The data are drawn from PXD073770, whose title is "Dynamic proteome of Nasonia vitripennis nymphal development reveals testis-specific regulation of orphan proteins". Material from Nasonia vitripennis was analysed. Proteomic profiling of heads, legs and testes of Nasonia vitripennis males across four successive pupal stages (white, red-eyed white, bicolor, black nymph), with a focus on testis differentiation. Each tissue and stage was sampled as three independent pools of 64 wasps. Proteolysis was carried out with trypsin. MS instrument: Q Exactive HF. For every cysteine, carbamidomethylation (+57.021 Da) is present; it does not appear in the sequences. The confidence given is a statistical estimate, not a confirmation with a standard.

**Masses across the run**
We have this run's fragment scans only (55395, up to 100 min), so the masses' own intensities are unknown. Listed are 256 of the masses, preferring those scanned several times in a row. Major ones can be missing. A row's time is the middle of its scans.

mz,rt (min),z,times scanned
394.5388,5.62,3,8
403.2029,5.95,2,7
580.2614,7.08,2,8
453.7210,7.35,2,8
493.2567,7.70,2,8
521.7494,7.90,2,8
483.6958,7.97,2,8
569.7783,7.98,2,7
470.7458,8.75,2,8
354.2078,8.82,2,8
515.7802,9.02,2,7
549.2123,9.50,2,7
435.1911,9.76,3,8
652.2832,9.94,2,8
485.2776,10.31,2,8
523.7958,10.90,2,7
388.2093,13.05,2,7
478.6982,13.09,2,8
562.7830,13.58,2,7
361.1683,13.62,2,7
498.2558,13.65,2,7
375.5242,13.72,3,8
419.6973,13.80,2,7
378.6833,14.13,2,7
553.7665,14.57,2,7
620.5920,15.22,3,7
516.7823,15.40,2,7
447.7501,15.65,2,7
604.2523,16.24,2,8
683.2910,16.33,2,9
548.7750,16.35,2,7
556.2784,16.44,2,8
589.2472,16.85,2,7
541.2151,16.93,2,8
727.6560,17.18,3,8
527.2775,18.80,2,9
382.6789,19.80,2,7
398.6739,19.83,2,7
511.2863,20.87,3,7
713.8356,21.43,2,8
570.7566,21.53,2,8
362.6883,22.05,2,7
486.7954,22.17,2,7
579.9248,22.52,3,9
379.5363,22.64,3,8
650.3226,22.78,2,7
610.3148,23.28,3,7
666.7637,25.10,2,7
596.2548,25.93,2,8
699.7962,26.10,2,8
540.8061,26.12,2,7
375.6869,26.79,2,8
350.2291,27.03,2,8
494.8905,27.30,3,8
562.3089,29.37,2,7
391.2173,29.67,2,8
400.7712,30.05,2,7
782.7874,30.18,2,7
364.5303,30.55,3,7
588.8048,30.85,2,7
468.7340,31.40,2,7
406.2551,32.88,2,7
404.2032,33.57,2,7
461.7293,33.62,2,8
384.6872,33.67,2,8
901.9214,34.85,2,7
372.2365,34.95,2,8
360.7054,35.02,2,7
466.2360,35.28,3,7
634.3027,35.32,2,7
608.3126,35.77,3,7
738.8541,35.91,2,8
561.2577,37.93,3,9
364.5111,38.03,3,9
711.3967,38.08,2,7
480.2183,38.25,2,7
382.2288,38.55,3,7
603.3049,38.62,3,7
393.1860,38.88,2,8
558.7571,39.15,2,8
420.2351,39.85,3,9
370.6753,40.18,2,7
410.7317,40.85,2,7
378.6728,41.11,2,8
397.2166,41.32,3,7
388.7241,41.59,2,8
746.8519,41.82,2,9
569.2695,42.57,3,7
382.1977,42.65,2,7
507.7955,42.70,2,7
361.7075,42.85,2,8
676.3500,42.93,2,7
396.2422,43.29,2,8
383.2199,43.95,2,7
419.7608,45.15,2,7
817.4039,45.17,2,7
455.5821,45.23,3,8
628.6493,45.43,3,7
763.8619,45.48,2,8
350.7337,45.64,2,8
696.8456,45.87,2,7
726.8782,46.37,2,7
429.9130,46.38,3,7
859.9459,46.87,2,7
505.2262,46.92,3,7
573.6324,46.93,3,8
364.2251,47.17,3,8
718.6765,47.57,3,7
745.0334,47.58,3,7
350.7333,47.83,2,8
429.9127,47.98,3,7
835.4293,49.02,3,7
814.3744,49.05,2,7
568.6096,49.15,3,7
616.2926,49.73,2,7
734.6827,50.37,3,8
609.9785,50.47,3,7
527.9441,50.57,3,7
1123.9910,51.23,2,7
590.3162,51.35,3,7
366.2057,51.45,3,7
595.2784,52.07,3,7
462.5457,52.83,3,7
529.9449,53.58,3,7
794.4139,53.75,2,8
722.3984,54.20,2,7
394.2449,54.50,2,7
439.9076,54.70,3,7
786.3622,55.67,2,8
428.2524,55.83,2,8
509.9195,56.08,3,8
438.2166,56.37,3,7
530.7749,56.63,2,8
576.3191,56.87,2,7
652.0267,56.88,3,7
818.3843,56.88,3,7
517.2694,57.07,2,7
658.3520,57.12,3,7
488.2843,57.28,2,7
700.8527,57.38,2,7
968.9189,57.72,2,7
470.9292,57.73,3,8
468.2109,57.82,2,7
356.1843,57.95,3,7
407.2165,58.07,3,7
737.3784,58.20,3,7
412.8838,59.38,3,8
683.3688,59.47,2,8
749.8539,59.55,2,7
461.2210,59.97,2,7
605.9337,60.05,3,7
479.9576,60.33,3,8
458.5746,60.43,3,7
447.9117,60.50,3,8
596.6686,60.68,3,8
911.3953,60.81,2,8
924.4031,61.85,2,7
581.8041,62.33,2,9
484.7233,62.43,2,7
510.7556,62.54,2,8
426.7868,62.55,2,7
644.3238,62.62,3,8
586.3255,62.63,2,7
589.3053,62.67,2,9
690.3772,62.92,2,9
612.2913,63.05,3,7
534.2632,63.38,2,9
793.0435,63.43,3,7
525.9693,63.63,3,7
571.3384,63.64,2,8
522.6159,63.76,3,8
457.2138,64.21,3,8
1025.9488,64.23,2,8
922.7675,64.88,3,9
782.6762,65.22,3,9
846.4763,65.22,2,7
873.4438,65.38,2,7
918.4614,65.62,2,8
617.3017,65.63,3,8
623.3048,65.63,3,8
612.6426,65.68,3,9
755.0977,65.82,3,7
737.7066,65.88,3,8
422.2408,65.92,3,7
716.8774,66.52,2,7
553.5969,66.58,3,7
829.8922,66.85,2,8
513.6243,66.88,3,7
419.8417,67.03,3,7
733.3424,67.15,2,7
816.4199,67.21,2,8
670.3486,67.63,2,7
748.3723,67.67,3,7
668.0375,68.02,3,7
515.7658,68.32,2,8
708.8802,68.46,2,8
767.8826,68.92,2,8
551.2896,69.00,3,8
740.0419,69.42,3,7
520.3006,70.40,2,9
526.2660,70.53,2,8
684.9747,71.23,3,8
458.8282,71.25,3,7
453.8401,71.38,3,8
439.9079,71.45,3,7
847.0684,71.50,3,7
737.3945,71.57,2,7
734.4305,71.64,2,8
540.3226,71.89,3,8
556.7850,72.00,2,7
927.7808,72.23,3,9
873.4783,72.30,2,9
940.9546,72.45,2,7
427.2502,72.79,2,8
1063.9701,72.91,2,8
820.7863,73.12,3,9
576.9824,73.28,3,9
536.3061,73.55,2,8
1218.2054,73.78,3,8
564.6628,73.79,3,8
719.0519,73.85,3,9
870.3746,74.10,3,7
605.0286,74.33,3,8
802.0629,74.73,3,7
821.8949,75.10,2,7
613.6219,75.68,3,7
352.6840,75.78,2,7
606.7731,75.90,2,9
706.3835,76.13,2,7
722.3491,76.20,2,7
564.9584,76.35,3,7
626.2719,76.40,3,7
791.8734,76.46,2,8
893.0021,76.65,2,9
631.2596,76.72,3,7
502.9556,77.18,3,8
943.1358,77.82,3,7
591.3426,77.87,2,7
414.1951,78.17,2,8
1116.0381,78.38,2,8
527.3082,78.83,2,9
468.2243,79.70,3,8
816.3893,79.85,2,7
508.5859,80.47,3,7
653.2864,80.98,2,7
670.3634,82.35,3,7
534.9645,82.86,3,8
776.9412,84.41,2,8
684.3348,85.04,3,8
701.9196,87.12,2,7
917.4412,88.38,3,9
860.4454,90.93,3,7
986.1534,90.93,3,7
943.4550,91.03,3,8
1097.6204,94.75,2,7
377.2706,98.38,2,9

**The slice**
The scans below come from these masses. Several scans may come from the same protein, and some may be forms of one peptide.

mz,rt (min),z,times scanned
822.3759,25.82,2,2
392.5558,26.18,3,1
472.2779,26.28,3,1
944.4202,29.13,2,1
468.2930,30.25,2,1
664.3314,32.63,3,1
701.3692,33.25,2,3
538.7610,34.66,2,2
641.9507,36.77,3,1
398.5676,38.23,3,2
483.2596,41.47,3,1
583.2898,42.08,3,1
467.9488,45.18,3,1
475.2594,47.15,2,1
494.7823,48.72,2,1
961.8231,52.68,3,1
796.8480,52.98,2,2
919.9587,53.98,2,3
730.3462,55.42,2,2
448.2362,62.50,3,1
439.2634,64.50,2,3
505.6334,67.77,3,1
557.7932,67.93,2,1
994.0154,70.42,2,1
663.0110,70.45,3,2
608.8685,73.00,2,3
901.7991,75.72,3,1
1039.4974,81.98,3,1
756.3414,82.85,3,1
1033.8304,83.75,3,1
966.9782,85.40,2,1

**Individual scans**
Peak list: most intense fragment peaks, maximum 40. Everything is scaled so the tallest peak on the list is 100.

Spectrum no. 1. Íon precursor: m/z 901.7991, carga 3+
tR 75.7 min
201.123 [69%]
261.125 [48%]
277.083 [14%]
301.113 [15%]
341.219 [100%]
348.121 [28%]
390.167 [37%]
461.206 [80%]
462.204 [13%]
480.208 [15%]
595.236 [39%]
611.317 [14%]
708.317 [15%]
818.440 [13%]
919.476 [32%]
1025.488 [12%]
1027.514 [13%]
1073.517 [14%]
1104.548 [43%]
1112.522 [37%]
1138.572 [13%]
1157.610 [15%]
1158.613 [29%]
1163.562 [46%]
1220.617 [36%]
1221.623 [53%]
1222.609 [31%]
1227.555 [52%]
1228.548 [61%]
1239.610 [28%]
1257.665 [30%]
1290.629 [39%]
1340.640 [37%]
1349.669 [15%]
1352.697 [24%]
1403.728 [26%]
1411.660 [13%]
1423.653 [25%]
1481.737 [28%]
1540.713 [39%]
First choice: SLVSIGTHDLDTIEGPFTYDAKPPK selected as M+2, high, 90%
Explained peaks: 201.123 is b2 | 341.219 is y3 | 611.317 is b12-H2O²⁺ | 818.440 is y7 | 919.476 is y8 | 1138.572 is b11 | 1220.617 is y11 | 1221.623 is b12-H2O | 1239.610 is b12 | 1349.669 is y12 | 1352.697 is b13 | 1481.737 is b14

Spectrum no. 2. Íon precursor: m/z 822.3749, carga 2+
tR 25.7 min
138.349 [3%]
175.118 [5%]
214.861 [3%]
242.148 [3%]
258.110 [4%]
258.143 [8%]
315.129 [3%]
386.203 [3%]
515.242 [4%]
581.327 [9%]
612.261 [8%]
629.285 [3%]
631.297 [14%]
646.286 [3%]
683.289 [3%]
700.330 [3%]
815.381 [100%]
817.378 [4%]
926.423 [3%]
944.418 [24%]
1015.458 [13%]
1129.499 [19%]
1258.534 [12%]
First choice: SGLQENAEPSPACQR, very high, 99%
Explained peaks: 175.118 is y1 | 242.148 is internal LQ | 258.143 is b3 | 315.129 is internal ENA | 386.203 is b4 | 515.242 is b5 | 612.261 is b6-NH3 | 629.285 is b6 | 631.297 is y5 | 683.289 is b7-NH3 | 700.330 is b7 | 815.381 is y7 | 926.423 is b9 | 944.418 is y8 | 1015.458 is y9 | 1129.499 is y10 | 1258.534 is y11

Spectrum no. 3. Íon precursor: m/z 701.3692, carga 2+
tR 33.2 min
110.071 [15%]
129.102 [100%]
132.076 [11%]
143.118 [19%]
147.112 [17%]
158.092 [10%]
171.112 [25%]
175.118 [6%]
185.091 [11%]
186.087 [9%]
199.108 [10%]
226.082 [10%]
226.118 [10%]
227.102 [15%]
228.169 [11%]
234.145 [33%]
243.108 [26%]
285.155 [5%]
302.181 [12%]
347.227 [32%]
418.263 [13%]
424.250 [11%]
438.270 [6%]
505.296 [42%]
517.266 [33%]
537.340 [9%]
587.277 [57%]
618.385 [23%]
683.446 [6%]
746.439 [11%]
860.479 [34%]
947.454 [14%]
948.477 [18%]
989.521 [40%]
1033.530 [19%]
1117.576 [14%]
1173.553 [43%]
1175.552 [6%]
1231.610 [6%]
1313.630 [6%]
First choice: VANQENQISALSK, very high, 99%
Explained peaks: 129.102 is y1-H2O | 143.118 is a2 | 147.112 is y1 | 171.112 is b2 | 234.145 is y2 | 285.155 is b3 | 347.227 is y3 | 418.263 is y4 | 505.296 is y5 | 618.385 is y6 | 746.439 is y7 | 860.479 is y8 | 989.521 is y9 | 1117.576 is y10 | 1231.610 is y11

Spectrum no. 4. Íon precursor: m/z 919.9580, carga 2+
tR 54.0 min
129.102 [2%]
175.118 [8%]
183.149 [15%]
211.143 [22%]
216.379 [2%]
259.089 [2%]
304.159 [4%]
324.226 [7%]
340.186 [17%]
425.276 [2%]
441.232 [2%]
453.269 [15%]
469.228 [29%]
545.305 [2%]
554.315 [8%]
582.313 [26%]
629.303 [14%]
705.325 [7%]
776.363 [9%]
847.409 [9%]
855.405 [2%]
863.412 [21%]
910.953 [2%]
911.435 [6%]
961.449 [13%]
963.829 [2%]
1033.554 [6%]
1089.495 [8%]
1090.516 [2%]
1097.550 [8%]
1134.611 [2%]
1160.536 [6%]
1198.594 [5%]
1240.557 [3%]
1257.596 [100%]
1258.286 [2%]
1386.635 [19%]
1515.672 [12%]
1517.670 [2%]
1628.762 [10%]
First choice: IPLEEPAQNAACQIER, very high, 99%
Explained peaks: 175.118 is y1 | 183.149 is a2 | 211.143 is b2 | 259.089 is internal EE | 304.159 is y2 | 324.226 is b3 | 340.186 is internal PLE | 425.276 is a4 | 453.269 is b4 | 469.228 is internal PLEE | 545.305 is y4 | 554.315 is a5 | 582.313 is b5 | 629.303 is y11²⁺ | 705.325 is y5 | 776.363 is y6 | 847.409 is y7 | 863.412 is y15²⁺ | 910.953 is precursor-H2O²⁺ | 911.435 is precursor-NH3²⁺ | 961.449 is y8 | 1089.495 is y9 | 1160.536 is y10 | 1240.557 is y11-NH3 | 1257.596 is y11 | 1386.635 is y12 | 1515.672 is y13 | 1628.762 is y14

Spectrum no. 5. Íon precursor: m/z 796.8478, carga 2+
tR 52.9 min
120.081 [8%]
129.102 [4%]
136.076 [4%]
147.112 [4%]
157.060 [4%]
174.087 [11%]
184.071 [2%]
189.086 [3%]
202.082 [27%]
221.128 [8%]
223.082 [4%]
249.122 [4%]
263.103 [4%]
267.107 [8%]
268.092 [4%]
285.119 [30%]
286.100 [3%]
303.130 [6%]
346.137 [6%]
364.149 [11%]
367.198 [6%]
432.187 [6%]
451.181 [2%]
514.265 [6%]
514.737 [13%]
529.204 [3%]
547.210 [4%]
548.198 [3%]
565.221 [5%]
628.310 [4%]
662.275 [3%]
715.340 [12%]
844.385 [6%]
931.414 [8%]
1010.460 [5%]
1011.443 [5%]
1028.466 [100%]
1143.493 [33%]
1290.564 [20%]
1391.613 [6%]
First choice: NSTFDPSESNFGYK, very high, 99%
Explained peaks: 120.081 is immonium F | 129.102 is y1-H2O | 136.076 is immonium Y | 147.112 is y1 | 174.087 is a2 | 184.071 is b2-H2O | 189.086 is internal ST | 202.082 is b2 | 221.128 is internal TF-CO | 249.122 is internal TF | 263.103 is internal FD | 285.119 is b3-H2O | 286.100 is b3-NH3 | 303.130 is b3 | 346.137 is internal TFD-H2O | 364.149 is internal TFD | 367.198 is y3 | 432.187 is b4-H2O | 451.181 is internal STFD | 514.265 is y4 | 514.737 is y9²⁺ | 547.210 is b5-H2O | 548.198 is b5-NH3 | 565.221 is b5 | 628.310 is y5 | 662.275 is b6 | 715.340 is y6 | 844.385 is y7 | 931.414 is y8 | 1010.460 is y9-H2O | 1011.443 is y9-NH3 | 1028.466 is y9 | 1143.493 is y10 | 1290.564 is y11 | 1391.613 is y12

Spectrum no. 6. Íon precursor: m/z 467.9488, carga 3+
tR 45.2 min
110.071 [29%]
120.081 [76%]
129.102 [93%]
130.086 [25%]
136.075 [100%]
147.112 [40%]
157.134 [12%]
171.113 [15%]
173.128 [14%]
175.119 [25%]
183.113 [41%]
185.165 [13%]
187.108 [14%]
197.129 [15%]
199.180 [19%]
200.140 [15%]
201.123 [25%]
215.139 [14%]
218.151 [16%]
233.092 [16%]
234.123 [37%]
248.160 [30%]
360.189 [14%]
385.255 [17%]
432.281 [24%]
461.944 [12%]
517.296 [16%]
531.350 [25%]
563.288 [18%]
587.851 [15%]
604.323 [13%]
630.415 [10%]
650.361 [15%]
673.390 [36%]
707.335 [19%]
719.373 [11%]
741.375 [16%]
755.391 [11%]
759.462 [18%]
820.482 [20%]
First choice: QVSSLKEVVAITK, very high, 99%
Explained peaks: 129.102 is y1-H2O | 130.086 is y1-NH3 | 147.112 is y1 | 200.140 is a2 | 248.160 is y2 | 432.281 is y4 | 461.944 is precursor-H2O³⁺ | 531.350 is y5 | 587.851 is y11²⁺ | 630.415 is y6 | 755.391 is b7-NH3 | 759.462 is y7

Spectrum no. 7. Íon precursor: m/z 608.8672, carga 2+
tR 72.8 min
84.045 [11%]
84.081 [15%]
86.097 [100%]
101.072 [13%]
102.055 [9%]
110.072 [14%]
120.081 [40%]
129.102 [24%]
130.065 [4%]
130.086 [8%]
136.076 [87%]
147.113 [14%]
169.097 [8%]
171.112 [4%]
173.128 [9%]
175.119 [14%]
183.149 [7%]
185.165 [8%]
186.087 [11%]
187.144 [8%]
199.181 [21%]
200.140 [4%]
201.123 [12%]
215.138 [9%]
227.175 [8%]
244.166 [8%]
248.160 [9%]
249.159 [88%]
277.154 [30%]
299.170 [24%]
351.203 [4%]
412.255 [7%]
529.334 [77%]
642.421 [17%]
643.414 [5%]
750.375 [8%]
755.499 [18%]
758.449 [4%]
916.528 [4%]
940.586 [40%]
First choice: YLGQLIPAITK, very high, 99%
Explained peaks: 84.045 is immonium Q-NH3 | 84.081 is immonium K-NH3 | 86.097 is immonium L/I | 101.072 is immonium Q | 129.102 is y1-H2O | 130.086 is y1-NH3 | 136.076 is immonium Y | 147.113 is y1 | 169.097 is internal PA | 171.112 is internal LG | 186.087 is internal GQ | 187.144 is internal IT-CO | 199.181 is internal LI-CO | 215.138 is internal IT | 227.175 is internal LI | 248.160 is y2 | 249.159 is a2 | 277.154 is b2 | 299.170 is internal LGQ | 412.255 is internal LGQL | 529.334 is y5 | 642.421 is y6 | 755.499 is y7 | 940.586 is y9

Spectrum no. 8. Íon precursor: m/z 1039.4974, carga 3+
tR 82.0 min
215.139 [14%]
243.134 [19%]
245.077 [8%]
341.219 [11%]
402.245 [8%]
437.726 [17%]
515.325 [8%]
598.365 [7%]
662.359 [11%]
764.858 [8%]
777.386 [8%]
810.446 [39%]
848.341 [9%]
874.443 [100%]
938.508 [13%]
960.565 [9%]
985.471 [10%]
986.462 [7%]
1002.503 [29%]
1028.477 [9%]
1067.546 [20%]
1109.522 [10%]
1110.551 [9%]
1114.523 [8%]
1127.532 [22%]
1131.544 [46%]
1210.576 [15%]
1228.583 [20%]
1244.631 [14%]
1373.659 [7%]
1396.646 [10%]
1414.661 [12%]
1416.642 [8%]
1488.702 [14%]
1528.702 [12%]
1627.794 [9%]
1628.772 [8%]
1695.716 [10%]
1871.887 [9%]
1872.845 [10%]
First choice: ELVDGVYHDVTWNVDEIEQPDM(+15.99)LNLR selected as M+1, very high, 99%
Explained peaks: 215.139 is a2 | 243.134 is b2 | 245.077 is internal DE | 341.219 is internal LNL | 402.245 is y3 | 437.726 is y7²⁺ | 515.325 is y4 | 598.365 is y5-CH4SO | 662.359 is y5 | 764.858 is b13²⁺ | 777.386 is y6 | 810.446 is y7-CH4SO | 874.443 is y7 | 938.508 is y8-CH4SO | 985.471 is y8-NH3 | 986.462 is y16-NH3²⁺ | 1002.503 is y8 | 1028.477 is b9 | 1067.546 is y9-CH4SO | 1109.522 is b10-H2O | 1114.523 is y9-NH3 | 1127.532 is b10 | 1131.544 is y9 | 1210.576 is b11-H2O | 1228.583 is b11 | 1244.631 is y10 | 1373.659 is y11 | 1396.646 is b12-H2O | 1414.661 is b12 | 1488.702 is y12 | 1528.702 is b13

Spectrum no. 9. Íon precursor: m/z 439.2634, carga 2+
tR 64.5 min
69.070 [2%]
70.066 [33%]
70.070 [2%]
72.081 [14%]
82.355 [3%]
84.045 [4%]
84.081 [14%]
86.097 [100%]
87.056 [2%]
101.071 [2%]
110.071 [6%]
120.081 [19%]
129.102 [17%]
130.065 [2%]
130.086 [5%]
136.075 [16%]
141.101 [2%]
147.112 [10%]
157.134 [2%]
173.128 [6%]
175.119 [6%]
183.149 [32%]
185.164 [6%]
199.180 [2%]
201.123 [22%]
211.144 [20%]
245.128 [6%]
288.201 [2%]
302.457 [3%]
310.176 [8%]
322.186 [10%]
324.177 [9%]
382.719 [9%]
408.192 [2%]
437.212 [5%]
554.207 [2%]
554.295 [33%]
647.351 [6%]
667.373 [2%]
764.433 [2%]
First choice: IPIPFYK, very high, 99%
Explained peaks: 70.066 is immonium P | 84.081 is immonium K-NH3 | 86.097 is immonium L/I | 120.081 is immonium F | 129.102 is y1-H2O | 130.086 is y1-NH3 | 136.075 is immonium Y | 147.112 is y1 | 183.149 is a2 | 211.144 is b2 | 245.128 is internal PF | 310.176 is y2 | 382.719 is y6²⁺ | 408.192 is internal PFY | 554.295 is y4 | 667.373 is y5 | 764.433 is y6

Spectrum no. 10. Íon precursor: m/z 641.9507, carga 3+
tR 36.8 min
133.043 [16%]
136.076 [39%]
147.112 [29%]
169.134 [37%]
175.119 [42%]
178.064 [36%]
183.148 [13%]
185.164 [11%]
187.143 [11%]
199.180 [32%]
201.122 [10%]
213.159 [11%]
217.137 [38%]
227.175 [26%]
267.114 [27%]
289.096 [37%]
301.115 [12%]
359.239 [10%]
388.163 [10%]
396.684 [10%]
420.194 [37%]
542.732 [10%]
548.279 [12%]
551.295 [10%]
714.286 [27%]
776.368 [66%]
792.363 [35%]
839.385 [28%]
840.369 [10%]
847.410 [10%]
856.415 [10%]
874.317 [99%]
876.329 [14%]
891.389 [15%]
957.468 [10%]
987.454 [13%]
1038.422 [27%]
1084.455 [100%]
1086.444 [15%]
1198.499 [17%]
First choice: unknown

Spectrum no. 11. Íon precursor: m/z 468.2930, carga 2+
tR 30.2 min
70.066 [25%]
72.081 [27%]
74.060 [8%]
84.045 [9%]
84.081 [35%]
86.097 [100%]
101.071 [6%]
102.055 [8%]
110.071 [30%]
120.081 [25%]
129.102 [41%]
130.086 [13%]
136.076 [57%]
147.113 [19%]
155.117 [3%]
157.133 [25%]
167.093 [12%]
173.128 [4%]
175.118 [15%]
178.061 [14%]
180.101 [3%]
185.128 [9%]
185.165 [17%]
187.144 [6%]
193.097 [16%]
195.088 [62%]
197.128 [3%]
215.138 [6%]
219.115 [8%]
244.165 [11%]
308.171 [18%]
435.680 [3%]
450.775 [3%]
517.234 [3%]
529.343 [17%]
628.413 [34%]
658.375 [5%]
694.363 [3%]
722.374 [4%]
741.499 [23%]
First choice: GHIVAAVLR, high, 95%
Explained peaks: 72.081 is immonium V | 86.097 is immonium L/I | 110.071 is immonium H | 167.093 is a2 | 175.118 is y1 | 195.088 is b2 | 308.171 is b3 | 529.343 is y5 | 628.413 is y6 | 741.499 is y7

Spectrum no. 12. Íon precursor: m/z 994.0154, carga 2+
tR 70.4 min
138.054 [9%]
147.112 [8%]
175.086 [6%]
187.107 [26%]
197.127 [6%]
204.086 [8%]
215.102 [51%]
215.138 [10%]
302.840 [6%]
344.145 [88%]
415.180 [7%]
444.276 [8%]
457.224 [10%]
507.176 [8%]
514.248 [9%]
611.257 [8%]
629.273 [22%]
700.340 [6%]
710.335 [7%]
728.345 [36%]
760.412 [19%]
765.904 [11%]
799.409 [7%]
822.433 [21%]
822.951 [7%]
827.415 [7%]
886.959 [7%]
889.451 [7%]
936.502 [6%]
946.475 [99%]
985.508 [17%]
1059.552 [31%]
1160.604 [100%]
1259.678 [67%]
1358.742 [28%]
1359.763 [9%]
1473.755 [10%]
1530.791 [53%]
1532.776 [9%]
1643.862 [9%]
First choice: DVEIGDVVTIGECRPLSK, very high, 99%
Explained peaks: 147.112 is y1 | 187.107 is a2 | 197.127 is internal TI-H2O | 215.102 is b2 | 215.138 is internal TI | 344.145 is b3 | 415.180 is internal EIGD | 444.276 is y4 | 457.224 is b4 | 514.248 is b5 | 611.257 is b6-H2O | 629.273 is b6 | 710.335 is b7-H2O | 728.345 is b7 | 760.412 is y6 | 765.904 is y14²⁺ | 822.433 is y15²⁺ | 827.415 is b8 | 886.959 is y16²⁺ | 889.451 is y7 | 936.502 is y17²⁺ | 946.475 is y8 | 985.508 is precursor-NH3²⁺ | 1059.552 is y9 | 1160.604 is y10 | 1259.678 is y11 | 1358.742 is y12 | 1473.755 is y13 | 1530.791 is y14 | 1643.862 is y15

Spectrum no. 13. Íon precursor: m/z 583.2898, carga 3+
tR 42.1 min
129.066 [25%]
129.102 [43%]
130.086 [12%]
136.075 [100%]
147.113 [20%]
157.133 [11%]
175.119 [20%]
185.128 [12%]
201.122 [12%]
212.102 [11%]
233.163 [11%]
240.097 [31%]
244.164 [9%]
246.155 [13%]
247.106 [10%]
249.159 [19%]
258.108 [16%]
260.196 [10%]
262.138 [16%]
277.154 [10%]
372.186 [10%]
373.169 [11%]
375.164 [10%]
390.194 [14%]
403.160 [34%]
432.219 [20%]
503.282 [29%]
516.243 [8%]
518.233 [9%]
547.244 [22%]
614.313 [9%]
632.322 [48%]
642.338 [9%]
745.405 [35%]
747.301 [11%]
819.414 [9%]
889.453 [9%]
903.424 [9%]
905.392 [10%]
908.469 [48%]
First choice: no peptide assigned

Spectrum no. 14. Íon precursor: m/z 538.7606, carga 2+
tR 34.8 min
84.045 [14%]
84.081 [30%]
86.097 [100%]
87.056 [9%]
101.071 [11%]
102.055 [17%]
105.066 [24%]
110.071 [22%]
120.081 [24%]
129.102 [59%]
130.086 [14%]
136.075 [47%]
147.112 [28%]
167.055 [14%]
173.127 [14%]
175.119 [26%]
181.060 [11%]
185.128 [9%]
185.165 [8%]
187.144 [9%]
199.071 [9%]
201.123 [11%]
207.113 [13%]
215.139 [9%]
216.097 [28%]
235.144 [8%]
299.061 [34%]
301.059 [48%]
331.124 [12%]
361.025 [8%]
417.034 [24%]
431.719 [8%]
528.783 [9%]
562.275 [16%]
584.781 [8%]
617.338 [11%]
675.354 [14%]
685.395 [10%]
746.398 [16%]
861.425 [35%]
First choice: SQDALNCLR, very high, 99%
Explained peaks: 84.045 is immonium Q-NH3 | 86.097 is immonium L/I | 87.056 is immonium N | 101.071 is immonium Q | 175.119 is y1 | 199.071 is b2-NH3 | 216.097 is b2 | 331.124 is b3 | 562.275 is y4 | 675.354 is y5 | 746.398 is y6 | 861.425 is y7

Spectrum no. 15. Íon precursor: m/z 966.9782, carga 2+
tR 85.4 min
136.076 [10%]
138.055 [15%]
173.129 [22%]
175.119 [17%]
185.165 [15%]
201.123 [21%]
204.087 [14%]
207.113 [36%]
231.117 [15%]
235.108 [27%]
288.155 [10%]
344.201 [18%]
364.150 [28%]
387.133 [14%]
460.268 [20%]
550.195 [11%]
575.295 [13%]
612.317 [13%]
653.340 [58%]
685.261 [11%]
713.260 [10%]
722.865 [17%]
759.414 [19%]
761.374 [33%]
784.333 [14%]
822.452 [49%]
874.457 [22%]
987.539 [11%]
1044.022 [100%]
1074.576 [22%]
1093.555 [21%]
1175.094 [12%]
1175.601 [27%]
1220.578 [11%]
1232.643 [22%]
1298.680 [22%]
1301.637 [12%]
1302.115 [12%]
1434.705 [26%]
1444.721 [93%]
First choice: SISSNPDGTSLIWDWVR, very high, 99%
Explained peaks: 173.129 is a2 | 175.119 is y1 | 201.123 is b2 | 288.155 is b3 | 460.268 is y3 | 575.295 is y4 | 722.865 is y12²⁺ | 761.374 is y5 | 874.457 is y6 | 987.539 is y7 | 1074.576 is y8 | 1232.643 is y10 | 1444.721 is y12

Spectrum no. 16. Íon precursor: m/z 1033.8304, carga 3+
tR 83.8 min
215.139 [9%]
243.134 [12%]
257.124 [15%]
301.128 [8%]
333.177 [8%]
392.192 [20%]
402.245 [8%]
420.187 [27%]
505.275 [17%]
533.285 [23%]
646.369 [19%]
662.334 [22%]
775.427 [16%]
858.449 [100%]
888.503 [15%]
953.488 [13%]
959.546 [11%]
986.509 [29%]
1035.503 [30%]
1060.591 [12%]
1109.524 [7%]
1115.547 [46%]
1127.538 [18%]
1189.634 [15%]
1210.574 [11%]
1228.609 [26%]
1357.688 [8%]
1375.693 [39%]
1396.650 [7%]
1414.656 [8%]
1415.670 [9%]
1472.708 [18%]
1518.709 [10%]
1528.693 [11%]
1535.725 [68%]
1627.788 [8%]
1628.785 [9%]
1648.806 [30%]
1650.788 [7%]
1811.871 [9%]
First choice: ELVDGVYHDVTWNVDEIEQPDMLNLR, high, 90%
Explained peaks: 215.139 is a2 | 243.134 is b2 | 301.128 is internal YH | 402.245 is y3 | 646.369 is y5 | 858.449 is y7 | 986.509 is y8 | 1109.524 is b10-H2O | 1115.547 is y9 | 1127.538 is b10 | 1210.574 is b11-H2O | 1357.688 is y11 | 1396.650 is b12-H2O | 1414.656 is b12 | 1415.670 is b12 iso1 | 1472.708 is y12 | 1528.693 is b13 | 1627.788 is b14 | 1628.785 is b14 iso1

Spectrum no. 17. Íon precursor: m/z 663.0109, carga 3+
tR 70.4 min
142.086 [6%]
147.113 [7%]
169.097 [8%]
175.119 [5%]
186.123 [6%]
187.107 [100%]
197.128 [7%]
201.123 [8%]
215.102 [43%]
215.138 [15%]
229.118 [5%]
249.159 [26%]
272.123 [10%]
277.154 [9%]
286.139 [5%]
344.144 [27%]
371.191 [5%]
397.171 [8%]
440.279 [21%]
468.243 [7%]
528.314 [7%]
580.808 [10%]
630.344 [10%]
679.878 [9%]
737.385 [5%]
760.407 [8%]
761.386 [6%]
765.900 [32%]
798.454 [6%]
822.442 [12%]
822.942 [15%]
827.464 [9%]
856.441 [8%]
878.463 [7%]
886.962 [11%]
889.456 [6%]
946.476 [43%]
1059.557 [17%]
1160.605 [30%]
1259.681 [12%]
The same neutral mass as scan 12, in a different charge state and at about the same time. The peaks in common include that scan's y7, y8, y9, y10, y11, y14²⁺, y15²⁺ and y16²⁺.
First choice: DVEIGDVVTIGECRPLSK, very high, 99%
Explained peaks: 147.113 is y1 | 187.107 is a2 | 197.128 is internal TI-H2O | 201.123 is internal VT | 215.102 is b2 | 215.138 is internal TI | 229.118 is internal VE | 272.123 is internal GDV | 286.139 is internal IGD | 344.144 is b3 | 371.191 is internal GDVV | 580.808 is y10²⁺ | 630.344 is y11²⁺ | 679.878 is y12²⁺ | 737.385 is y13²⁺ | 760.407 is y6 | 765.900 is y14²⁺ | 822.442 is y15²⁺ | 822.942 is y15²⁺ iso1 | 886.962 is y16²⁺ | 889.456 is y7 | 946.476 is y8 | 1059.557 is y9 | 1160.605 is y10 | 1259.681 is y11

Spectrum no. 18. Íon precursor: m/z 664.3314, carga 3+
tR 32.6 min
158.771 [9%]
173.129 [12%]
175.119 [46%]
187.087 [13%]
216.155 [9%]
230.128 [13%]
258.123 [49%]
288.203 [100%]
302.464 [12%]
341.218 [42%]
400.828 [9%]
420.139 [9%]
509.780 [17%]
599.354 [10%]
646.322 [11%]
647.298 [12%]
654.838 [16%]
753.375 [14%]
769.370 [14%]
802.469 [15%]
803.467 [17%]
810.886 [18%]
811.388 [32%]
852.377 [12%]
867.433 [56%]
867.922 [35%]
First choice: AWIDDEKDQRPHPDIR, high, 90%
Explained peaks: 175.119 is y1 | 230.128 is a2 | 258.123 is b2 | 288.203 is y2 | 509.780 is y8²⁺ | 753.375 is y12²⁺ | 810.886 is y13²⁺ | 811.388 is y13²⁺ iso1 | 867.433 is y14²⁺

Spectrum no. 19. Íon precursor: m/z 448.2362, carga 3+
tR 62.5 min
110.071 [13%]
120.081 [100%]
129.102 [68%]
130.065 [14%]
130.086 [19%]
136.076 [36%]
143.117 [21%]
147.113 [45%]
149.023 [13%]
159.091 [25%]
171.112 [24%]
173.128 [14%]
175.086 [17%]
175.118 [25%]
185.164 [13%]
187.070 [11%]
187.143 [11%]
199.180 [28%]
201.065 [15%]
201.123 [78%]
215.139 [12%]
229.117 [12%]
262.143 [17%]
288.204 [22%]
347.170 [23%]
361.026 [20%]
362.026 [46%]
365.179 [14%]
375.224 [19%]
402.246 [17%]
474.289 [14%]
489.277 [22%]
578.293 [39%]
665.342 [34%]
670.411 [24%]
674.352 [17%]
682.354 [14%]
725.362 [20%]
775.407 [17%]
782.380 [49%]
First choice: unidentified

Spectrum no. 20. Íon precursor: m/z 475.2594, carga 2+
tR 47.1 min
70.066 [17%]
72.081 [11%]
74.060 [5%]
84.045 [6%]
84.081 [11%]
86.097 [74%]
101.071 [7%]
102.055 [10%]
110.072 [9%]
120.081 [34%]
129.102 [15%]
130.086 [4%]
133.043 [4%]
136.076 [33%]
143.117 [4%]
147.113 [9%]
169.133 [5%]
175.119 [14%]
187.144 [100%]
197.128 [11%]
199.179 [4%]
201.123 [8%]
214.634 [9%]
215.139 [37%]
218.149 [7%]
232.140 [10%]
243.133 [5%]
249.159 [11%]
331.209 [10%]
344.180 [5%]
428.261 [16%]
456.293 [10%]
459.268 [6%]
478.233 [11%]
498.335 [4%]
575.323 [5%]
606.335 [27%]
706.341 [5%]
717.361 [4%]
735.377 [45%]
First choice: TLEFQVGR, very high, 99%
Explained peaks: 72.081 is immonium V | 74.060 is a1 | 84.045 is immonium E-H2O | 86.097 is immonium L/I | 101.071 is immonium Q | 102.055 is immonium E | 120.081 is immonium F | 175.119 is y1 | 187.144 is a2 | 197.128 is b2-H2O | 215.139 is b2 | 232.140 is y2 | 243.133 is internal LE | 331.209 is y3 | 344.180 is b3 | 459.268 is y4 | 606.335 is y5 | 717.361 is y6-H2O | 735.377 is y6

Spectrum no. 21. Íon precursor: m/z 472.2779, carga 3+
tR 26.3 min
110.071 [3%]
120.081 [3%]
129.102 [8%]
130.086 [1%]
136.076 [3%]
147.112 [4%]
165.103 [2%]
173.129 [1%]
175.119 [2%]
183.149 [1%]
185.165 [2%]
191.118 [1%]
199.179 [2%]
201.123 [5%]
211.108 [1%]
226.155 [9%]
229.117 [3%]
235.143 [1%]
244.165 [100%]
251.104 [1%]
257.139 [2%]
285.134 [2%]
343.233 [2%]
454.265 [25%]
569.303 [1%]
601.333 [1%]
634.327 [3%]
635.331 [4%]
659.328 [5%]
First choice: not identified

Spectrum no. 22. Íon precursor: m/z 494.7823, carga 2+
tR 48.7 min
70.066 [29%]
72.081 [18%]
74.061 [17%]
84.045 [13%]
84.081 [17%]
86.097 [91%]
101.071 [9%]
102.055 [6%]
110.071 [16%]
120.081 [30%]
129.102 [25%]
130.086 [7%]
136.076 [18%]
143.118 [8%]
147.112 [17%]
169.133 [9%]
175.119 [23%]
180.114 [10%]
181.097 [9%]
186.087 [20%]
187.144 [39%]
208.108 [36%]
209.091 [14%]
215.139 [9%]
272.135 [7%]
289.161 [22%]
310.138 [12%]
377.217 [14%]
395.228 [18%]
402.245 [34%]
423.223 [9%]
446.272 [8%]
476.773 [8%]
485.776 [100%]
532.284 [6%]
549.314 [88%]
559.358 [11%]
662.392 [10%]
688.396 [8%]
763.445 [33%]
First choice: QPTIFLNR, very high, 99%
Explained peaks: 70.066 is immonium P | 74.061 is immonium T | 84.045 is immonium Q-NH3 | 86.097 is immonium L/I | 101.071 is a1 | 120.081 is immonium F | 175.119 is y1 | 187.144 is internal TI-CO | 208.108 is b2-H2O | 209.091 is b2-NH3 | 215.139 is internal TI | 272.135 is y2-NH3 | 289.161 is y2 | 310.138 is b3-NH3 | 402.245 is y3 | 423.223 is b4-NH3 | 485.776 is precursor-H2O²⁺ | 532.284 is y4-NH3 | 549.314 is y4 | 662.392 is y5 | 763.445 is y6

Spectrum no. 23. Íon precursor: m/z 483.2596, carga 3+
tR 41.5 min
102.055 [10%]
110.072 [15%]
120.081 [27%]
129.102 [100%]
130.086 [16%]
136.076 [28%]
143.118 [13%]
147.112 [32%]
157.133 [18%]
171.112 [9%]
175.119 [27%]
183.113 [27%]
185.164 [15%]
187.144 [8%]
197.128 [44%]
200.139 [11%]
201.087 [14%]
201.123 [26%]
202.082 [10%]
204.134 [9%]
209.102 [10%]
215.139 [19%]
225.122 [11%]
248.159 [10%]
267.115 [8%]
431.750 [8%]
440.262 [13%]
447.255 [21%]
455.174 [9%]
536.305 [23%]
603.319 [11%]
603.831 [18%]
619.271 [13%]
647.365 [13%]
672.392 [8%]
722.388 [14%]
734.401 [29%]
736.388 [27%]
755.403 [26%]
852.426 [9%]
First choice: ELDDLKSSLAQTK, very high, 99%
Explained peaks: 102.055 is a1 | 129.102 is y1-H2O | 130.086 is y1-NH3 | 147.112 is y1 | 215.139 is a2 | 225.122 is b2-H2O | 248.159 is y2 | 431.750 is y8²⁺ | 447.255 is y4 | 455.174 is b4-H2O | 603.319 is y11²⁺ | 647.365 is y6 | 734.401 is y7

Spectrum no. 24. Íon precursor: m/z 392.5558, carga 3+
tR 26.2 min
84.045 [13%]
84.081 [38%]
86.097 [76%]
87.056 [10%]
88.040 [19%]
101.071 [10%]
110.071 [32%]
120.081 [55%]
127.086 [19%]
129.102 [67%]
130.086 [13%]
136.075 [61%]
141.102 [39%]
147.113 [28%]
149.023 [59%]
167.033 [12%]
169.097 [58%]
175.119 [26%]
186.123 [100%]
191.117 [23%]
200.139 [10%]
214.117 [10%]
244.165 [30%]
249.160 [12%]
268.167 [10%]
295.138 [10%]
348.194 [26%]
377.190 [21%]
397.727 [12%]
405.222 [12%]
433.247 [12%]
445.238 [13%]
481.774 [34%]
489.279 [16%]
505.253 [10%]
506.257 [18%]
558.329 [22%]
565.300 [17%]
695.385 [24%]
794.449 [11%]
First choice: NVPAVHISNPK, very high, 99%
Explained peaks: 84.081 is immonium K-NH3 | 86.097 is immonium L/I | 87.056 is a1 | 110.071 is immonium H | 129.102 is y1-H2O | 130.086 is y1-NH3 | 141.102 is internal PA-CO | 147.113 is y1 | 169.097 is internal PA | 186.123 is a2 | 214.117 is b2 | 244.165 is y2 | 268.167 is internal VPA | 348.194 is y6²⁺ | 397.727 is y7²⁺ | 405.222 is internal PAVH | 433.247 is y8²⁺ | 445.238 is y4 | 481.774 is y9²⁺ | 695.385 is y6 | 794.449 is y7

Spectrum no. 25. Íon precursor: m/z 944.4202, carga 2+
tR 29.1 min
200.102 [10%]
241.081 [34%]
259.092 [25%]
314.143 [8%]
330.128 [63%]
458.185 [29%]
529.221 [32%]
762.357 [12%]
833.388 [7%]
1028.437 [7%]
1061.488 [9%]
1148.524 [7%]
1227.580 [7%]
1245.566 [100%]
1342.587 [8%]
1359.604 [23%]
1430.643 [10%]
First choice: (+42.01)-SEAQANPSNNAGGDSVEAK, very high, 99%
Explained peaks: 200.102 is internal AQ | 241.081 is b2-H2O | 259.092 is b2 | 314.143 is internal QAN | 330.128 is b3 | 458.185 is b4 | 529.221 is b5 | 762.357 is y8 | 833.388 is y9 | 1061.488 is y11 | 1148.524 is y12 | 1245.566 is y13 | 1342.587 is y14-NH3 | 1359.604 is y14 | 1430.643 is y15

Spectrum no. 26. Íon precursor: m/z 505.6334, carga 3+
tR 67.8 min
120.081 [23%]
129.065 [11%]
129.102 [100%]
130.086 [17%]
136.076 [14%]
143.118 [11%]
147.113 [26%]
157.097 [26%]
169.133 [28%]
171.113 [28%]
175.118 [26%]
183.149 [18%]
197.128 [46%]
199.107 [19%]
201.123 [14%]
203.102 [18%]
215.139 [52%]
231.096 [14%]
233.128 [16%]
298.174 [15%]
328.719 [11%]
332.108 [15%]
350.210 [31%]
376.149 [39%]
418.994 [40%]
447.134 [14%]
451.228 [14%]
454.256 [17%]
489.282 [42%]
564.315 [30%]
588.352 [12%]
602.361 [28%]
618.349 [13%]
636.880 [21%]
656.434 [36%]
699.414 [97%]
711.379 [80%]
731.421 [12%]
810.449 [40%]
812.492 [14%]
First choice: EIPYDIKPISLVK, high, 90%
Explained peaks: 129.102 is y1-H2O | 130.086 is y1-NH3 | 136.076 is immonium Y | 147.113 is y1 | 215.139 is a2 | 328.719 is y6²⁺ | 588.352 is y10²⁺ | 636.880 is y11²⁺ | 656.434 is y6

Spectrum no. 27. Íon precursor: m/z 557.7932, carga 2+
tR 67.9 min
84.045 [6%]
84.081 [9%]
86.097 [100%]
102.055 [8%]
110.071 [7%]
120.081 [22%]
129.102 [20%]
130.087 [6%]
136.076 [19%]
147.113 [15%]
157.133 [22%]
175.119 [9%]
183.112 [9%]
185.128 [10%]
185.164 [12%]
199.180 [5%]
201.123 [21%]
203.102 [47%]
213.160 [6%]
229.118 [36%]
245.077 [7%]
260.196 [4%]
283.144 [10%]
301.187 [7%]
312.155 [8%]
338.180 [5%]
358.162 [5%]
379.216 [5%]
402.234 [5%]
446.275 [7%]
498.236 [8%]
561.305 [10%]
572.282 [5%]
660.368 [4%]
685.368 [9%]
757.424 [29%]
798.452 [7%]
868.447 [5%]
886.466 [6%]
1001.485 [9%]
First choice: LDEPVDWIK, very high, 99%
Explained peaks: 84.045 is immonium E-H2O | 84.081 is immonium K-NH3 | 86.097 is immonium L/I | 102.055 is immonium E | 129.102 is y1-H2O | 130.087 is y1-NH3 | 147.113 is y1 | 201.123 is a2 | 229.118 is b2 | 245.077 is internal DE | 260.196 is y2 | 312.155 is internal PVD | 358.162 is b3 | 379.216 is y6²⁺ | 446.275 is y3 | 498.236 is internal PVDW | 561.305 is y4 | 660.368 is y5 | 757.424 is y6 | 868.447 is y7-H2O | 886.466 is y7 | 1001.485 is y8

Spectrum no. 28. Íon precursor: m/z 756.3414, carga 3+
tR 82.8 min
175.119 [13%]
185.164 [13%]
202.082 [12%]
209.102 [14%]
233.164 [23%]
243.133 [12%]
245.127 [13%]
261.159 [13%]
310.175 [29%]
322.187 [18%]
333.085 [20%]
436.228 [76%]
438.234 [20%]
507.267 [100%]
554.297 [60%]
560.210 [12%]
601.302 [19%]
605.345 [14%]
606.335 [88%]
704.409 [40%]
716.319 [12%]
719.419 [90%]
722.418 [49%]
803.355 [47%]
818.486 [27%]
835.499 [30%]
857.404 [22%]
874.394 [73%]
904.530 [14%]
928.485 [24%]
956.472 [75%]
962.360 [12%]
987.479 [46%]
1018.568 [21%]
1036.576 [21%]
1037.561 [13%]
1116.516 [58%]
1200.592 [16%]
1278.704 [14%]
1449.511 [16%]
First choice: DGCLNCIEENDEVLVAGFGR, high, 90%
Explained peaks: 175.119 is y1 | 333.085 is b3 | 436.228 is y4 | 507.267 is y5 | 560.210 is b5 | 606.335 is y6 | 719.419 is y7 | 818.486 is y8 | 962.360 is b8 | 1449.511 is b12
Probable co-eluting peptide: AHLLSTVISNIEIASDYYQK (3+, m/z 755.73): 209.102 is b2 | 322.187 is b3 | 438.234 is y3 | 716.319 is y5 | 722.418 is b7 | 803.355 is y6 | 835.499 is b8 | 874.394 is y7 | 987.479 is y8 | 1036.576 is b10 | 1116.516 is y9 | 1278.704 is b12

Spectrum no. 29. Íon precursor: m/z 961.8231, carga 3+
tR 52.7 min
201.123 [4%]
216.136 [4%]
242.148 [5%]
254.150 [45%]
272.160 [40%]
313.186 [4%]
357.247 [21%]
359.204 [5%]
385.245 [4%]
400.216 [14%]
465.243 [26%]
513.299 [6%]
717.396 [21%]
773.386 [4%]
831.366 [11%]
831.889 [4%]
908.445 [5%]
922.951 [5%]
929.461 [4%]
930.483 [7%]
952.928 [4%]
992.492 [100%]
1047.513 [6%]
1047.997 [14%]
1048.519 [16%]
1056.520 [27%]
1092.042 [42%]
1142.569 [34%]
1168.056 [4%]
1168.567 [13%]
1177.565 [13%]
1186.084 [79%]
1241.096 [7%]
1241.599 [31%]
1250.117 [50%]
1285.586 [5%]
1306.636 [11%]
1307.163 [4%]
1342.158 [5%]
First choice: ISALQSTAQPANNLSNGSSIPDEGSLRR, high, 90%
Explained peaks: 201.123 is b2 | 242.148 is internal LQ | 254.150 is b3-H2O | 272.160 is b3 | 313.186 is internal ALQ | 357.247 is a4 | 359.204 is y6²⁺ | 385.245 is b4 | 400.216 is internal SALQ | 465.243 is y8²⁺ | 513.299 is b5 | 717.396 is y6 | 908.445 is y17²⁺ | 992.492 is y19²⁺ | 1047.513 is y20-H2O²⁺ | 1047.997 is y20-NH3²⁺ | 1056.520 is y20²⁺ | 1092.042 is y21²⁺ | 1142.569 is y22²⁺ | 1177.565 is y23-NH3²⁺ | 1186.084 is y23²⁺ | 1241.096 is y24-H2O²⁺ | 1241.599 is y24-NH3²⁺ | 1250.117 is y24²⁺ | 1306.636 is y25²⁺ | 1342.158 is y26²⁺

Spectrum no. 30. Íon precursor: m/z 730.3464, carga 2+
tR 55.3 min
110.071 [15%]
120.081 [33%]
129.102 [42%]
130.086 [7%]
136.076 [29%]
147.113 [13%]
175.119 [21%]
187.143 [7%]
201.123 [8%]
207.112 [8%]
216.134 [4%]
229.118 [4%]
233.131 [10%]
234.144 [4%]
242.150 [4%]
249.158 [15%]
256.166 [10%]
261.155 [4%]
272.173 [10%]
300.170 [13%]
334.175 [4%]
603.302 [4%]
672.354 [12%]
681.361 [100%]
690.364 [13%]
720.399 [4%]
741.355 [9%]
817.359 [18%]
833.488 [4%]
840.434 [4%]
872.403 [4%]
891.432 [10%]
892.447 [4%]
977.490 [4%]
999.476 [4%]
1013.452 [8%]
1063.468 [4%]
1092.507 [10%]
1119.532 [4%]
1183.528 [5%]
First choice: YIGLAM(+15.99)DENYVR, high, 90%
Explained peaks: 136.076 is immonium Y | 175.119 is y1 | 249.158 is a2 | 334.175 is b3 | 1013.452 is y8 | 1183.528 is y10

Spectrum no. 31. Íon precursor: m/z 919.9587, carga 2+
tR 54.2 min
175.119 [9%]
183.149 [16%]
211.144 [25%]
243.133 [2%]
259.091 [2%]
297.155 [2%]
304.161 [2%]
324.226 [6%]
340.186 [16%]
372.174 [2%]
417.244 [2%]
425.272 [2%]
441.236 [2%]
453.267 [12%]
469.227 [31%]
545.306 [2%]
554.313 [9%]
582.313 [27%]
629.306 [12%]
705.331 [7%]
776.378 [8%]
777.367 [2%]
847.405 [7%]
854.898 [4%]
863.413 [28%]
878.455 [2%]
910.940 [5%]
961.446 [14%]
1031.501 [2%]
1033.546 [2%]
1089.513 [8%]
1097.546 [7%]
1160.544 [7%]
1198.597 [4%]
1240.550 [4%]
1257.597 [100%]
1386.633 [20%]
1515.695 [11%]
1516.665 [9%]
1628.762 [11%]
Same precursor as scan 4 and at about the same time. The peaks in common include scan 4's y9, y10, y11, y11²⁺, y12, y13, y14 and y15²⁺.
First choice: IPLEEPAQNAACQIER, very high, 99%
Explained peaks: 175.119 is y1 | 183.149 is a2 | 211.144 is b2 | 243.133 is internal LE | 259.091 is internal EE | 297.155 is internal PAQ | 304.161 is y2 | 324.226 is b3 | 340.186 is internal PLE | 372.174 is internal LEE | 417.244 is y3 | 425.272 is a4 | 453.267 is b4 | 469.227 is internal PLEE | 545.306 is y4 | 554.313 is a5 | 582.313 is b5 | 629.306 is y11²⁺ | 705.331 is y5 | 776.378 is y6 | 847.405 is y7 | 854.898 is y15-NH3²⁺ | 863.413 is y15²⁺ | 878.455 is b8 | 910.940 is precursor-H2O²⁺ | 961.446 is y8 | 1089.513 is y9 | 1160.544 is y10 | 1257.597 is y11 | 1386.633 is y12 | 1515.695 is y13 | 1628.762 is y14

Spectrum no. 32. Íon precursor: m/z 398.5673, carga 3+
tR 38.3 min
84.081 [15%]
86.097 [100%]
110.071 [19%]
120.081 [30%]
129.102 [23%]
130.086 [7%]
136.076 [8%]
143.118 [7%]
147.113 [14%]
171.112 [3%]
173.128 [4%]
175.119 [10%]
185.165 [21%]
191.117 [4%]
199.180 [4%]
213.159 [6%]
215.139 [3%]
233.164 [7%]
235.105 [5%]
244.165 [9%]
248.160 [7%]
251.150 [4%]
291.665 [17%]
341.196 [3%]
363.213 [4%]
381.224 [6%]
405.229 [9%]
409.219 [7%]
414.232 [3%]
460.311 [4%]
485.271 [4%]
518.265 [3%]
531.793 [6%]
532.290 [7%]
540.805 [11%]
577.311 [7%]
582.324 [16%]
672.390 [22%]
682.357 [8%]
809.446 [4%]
First choice: IGTLHPDVLTK, very high, 99%
Explained peaks: 84.081 is immonium K-NH3 | 86.097 is immonium L/I | 110.071 is immonium H | 129.102 is y1-H2O | 130.086 is y1-NH3 | 143.118 is a2 | 147.113 is y1 | 171.112 is b2 | 185.165 is internal VL-CO | 213.159 is internal VL | 215.139 is internal TL | 244.165 is a3 | 248.160 is y2 | 251.150 is internal LH | 405.229 is y7²⁺ | 409.219 is internal GTLH | 460.311 is y4 | 531.793 is y10-H2O²⁺ | 532.290 is y10-NH3²⁺ | 540.805 is y10²⁺ | 672.390 is y6 | 809.446 is y7

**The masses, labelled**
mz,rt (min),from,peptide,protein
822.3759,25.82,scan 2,SGLQENAEPSPACQR,Uncharacterized protein (A0A7M7G485)
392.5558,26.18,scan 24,NVPAVHISNPK,Phenylalanine--tRNA ligase beta subunit (A0A7M6UUY0)
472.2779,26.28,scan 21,not assigned,-
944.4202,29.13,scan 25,(+42.01)-SEAQANPSNNAGGDSVEAK,Uncharacterized protein (A0A7M7G485)
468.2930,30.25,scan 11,GHIVAAVLR,Phenylalanine--tRNA ligase beta subunit (A0A7M6UUY0)
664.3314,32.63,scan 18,AWIDDEKDQRPHPDIR,Aminopeptidase (A0A7M7TCR3)
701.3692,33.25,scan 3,VANQENQISALSK,Uncharacterized protein (A0A7M7G485)
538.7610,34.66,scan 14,SQDALNCLR,Aminopeptidase (A0A7M7TCR3)
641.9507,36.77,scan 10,not assigned,-
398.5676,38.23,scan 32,IGTLHPDVLTK,Phenylalanine--tRNA ligase beta subunit (A0A7M6UUY0)
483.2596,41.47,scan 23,ELDDLKSSLAQTK,Uncharacterized protein (A0A7M7G485)
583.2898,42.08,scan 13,not assigned,-
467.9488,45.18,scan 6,QVSSLKEVVAITK,Uncharacterized protein (A0A7M7G485)
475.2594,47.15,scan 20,TLEFQVGR,Phenylalanine--tRNA ligase beta subunit (A0A7M6UUY0)
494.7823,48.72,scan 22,QPTIFLNR,Small ribosomal subunit protein uS17 (A0A7M7HBH6)
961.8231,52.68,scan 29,ISALQSTAQPANNLSNGSSIPDEGSLRR,Uncharacterized protein (A0A7M7G485)
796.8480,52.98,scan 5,NSTFDPSESNFGYK,Aminopeptidase (A0A7M7TCR3)
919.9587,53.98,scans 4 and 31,IPLEEPAQNAACQIER,Uncharacterized protein (A0A7M7G485)
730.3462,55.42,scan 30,YIGLAM(+15.99)DENYVR,Aminopeptidase (A0A7M7TCR3)
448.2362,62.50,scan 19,not assigned,-
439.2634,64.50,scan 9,IPIPFYK,Phenylalanine--tRNA ligase beta subunit (A0A7M6UUY0)
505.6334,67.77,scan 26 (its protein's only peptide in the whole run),EIPYDIKPISLVK,Maleylacetoacetate isomerase (A0A7M6W8G1) (rests on one peptide)
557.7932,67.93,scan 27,LDEPVDWIK,Aminopeptidase (A0A7M7TCR3)
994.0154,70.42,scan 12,DVEIGDVVTIGECRPLSK,Small ribosomal subunit protein uS17 (A0A7M7HBH6)
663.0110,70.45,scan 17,DVEIGDVVTIGECRPLSK,Small ribosomal subunit protein uS17 (A0A7M7HBH6)
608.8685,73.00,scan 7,YLGQLIPAITK,Aminopeptidase (A0A7M7TCR3)
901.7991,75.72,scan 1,SLVSIGTHDLDTIEGPFTYDAKPPK selected as M+2,Phenylalanine--tRNA ligase beta subunit (A0A7M6UUY0)
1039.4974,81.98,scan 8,ELVDGVYHDVTWNVDEIEQPDM(+15.99)LNLR selected as M+1,Aminopeptidase (A0A7M7TCR3)
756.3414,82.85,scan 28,DGCLNCIEENDEVLVAGFGR,Small ribosomal subunit protein uS12 (A0A7M7G2H5)
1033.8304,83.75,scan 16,ELVDGVYHDVTWNVDEIEQPDMLNLR,Aminopeptidase (A0A7M7TCR3)
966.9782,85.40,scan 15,SISSNPDGTSLIWDWVR,Aminopeptidase (A0A7M7TCR3)

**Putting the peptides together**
- Scans 1, 9, 11, 20, 24 and 32: 6 peptides of Phenylalanine--tRNA ligase beta subunit (A0A7M6UUY0). These scans cover residues 91-97, 118-126, 154-178, 431-449 and 561-571 of its 589 residues.
- Scans 2, 3, 4, 6, 23, 25, 29 and 31: 7 peptides of Uncharacterized protein (100118140, A0A7M7G485). These scans cover residues 2-51, 110-150 and 160-185 of its 275 residues.
- Scans 5, 7, 8, 14, 15, 16, 18, 27 and 30: 8 peptides of Aminopeptidase (A0A7M7TCR3). These scans cover residues 566-579, 610-618, 721-746, 771-786, 838-875 and 891-901 of its 964 residues.
- Scans 12, 17 and 22: 2 peptides of Small ribosomal subunit protein uS17 (100113518, A0A7M7HBH6). These scans cover residues 12-19 and 115-132 of its 154 residues.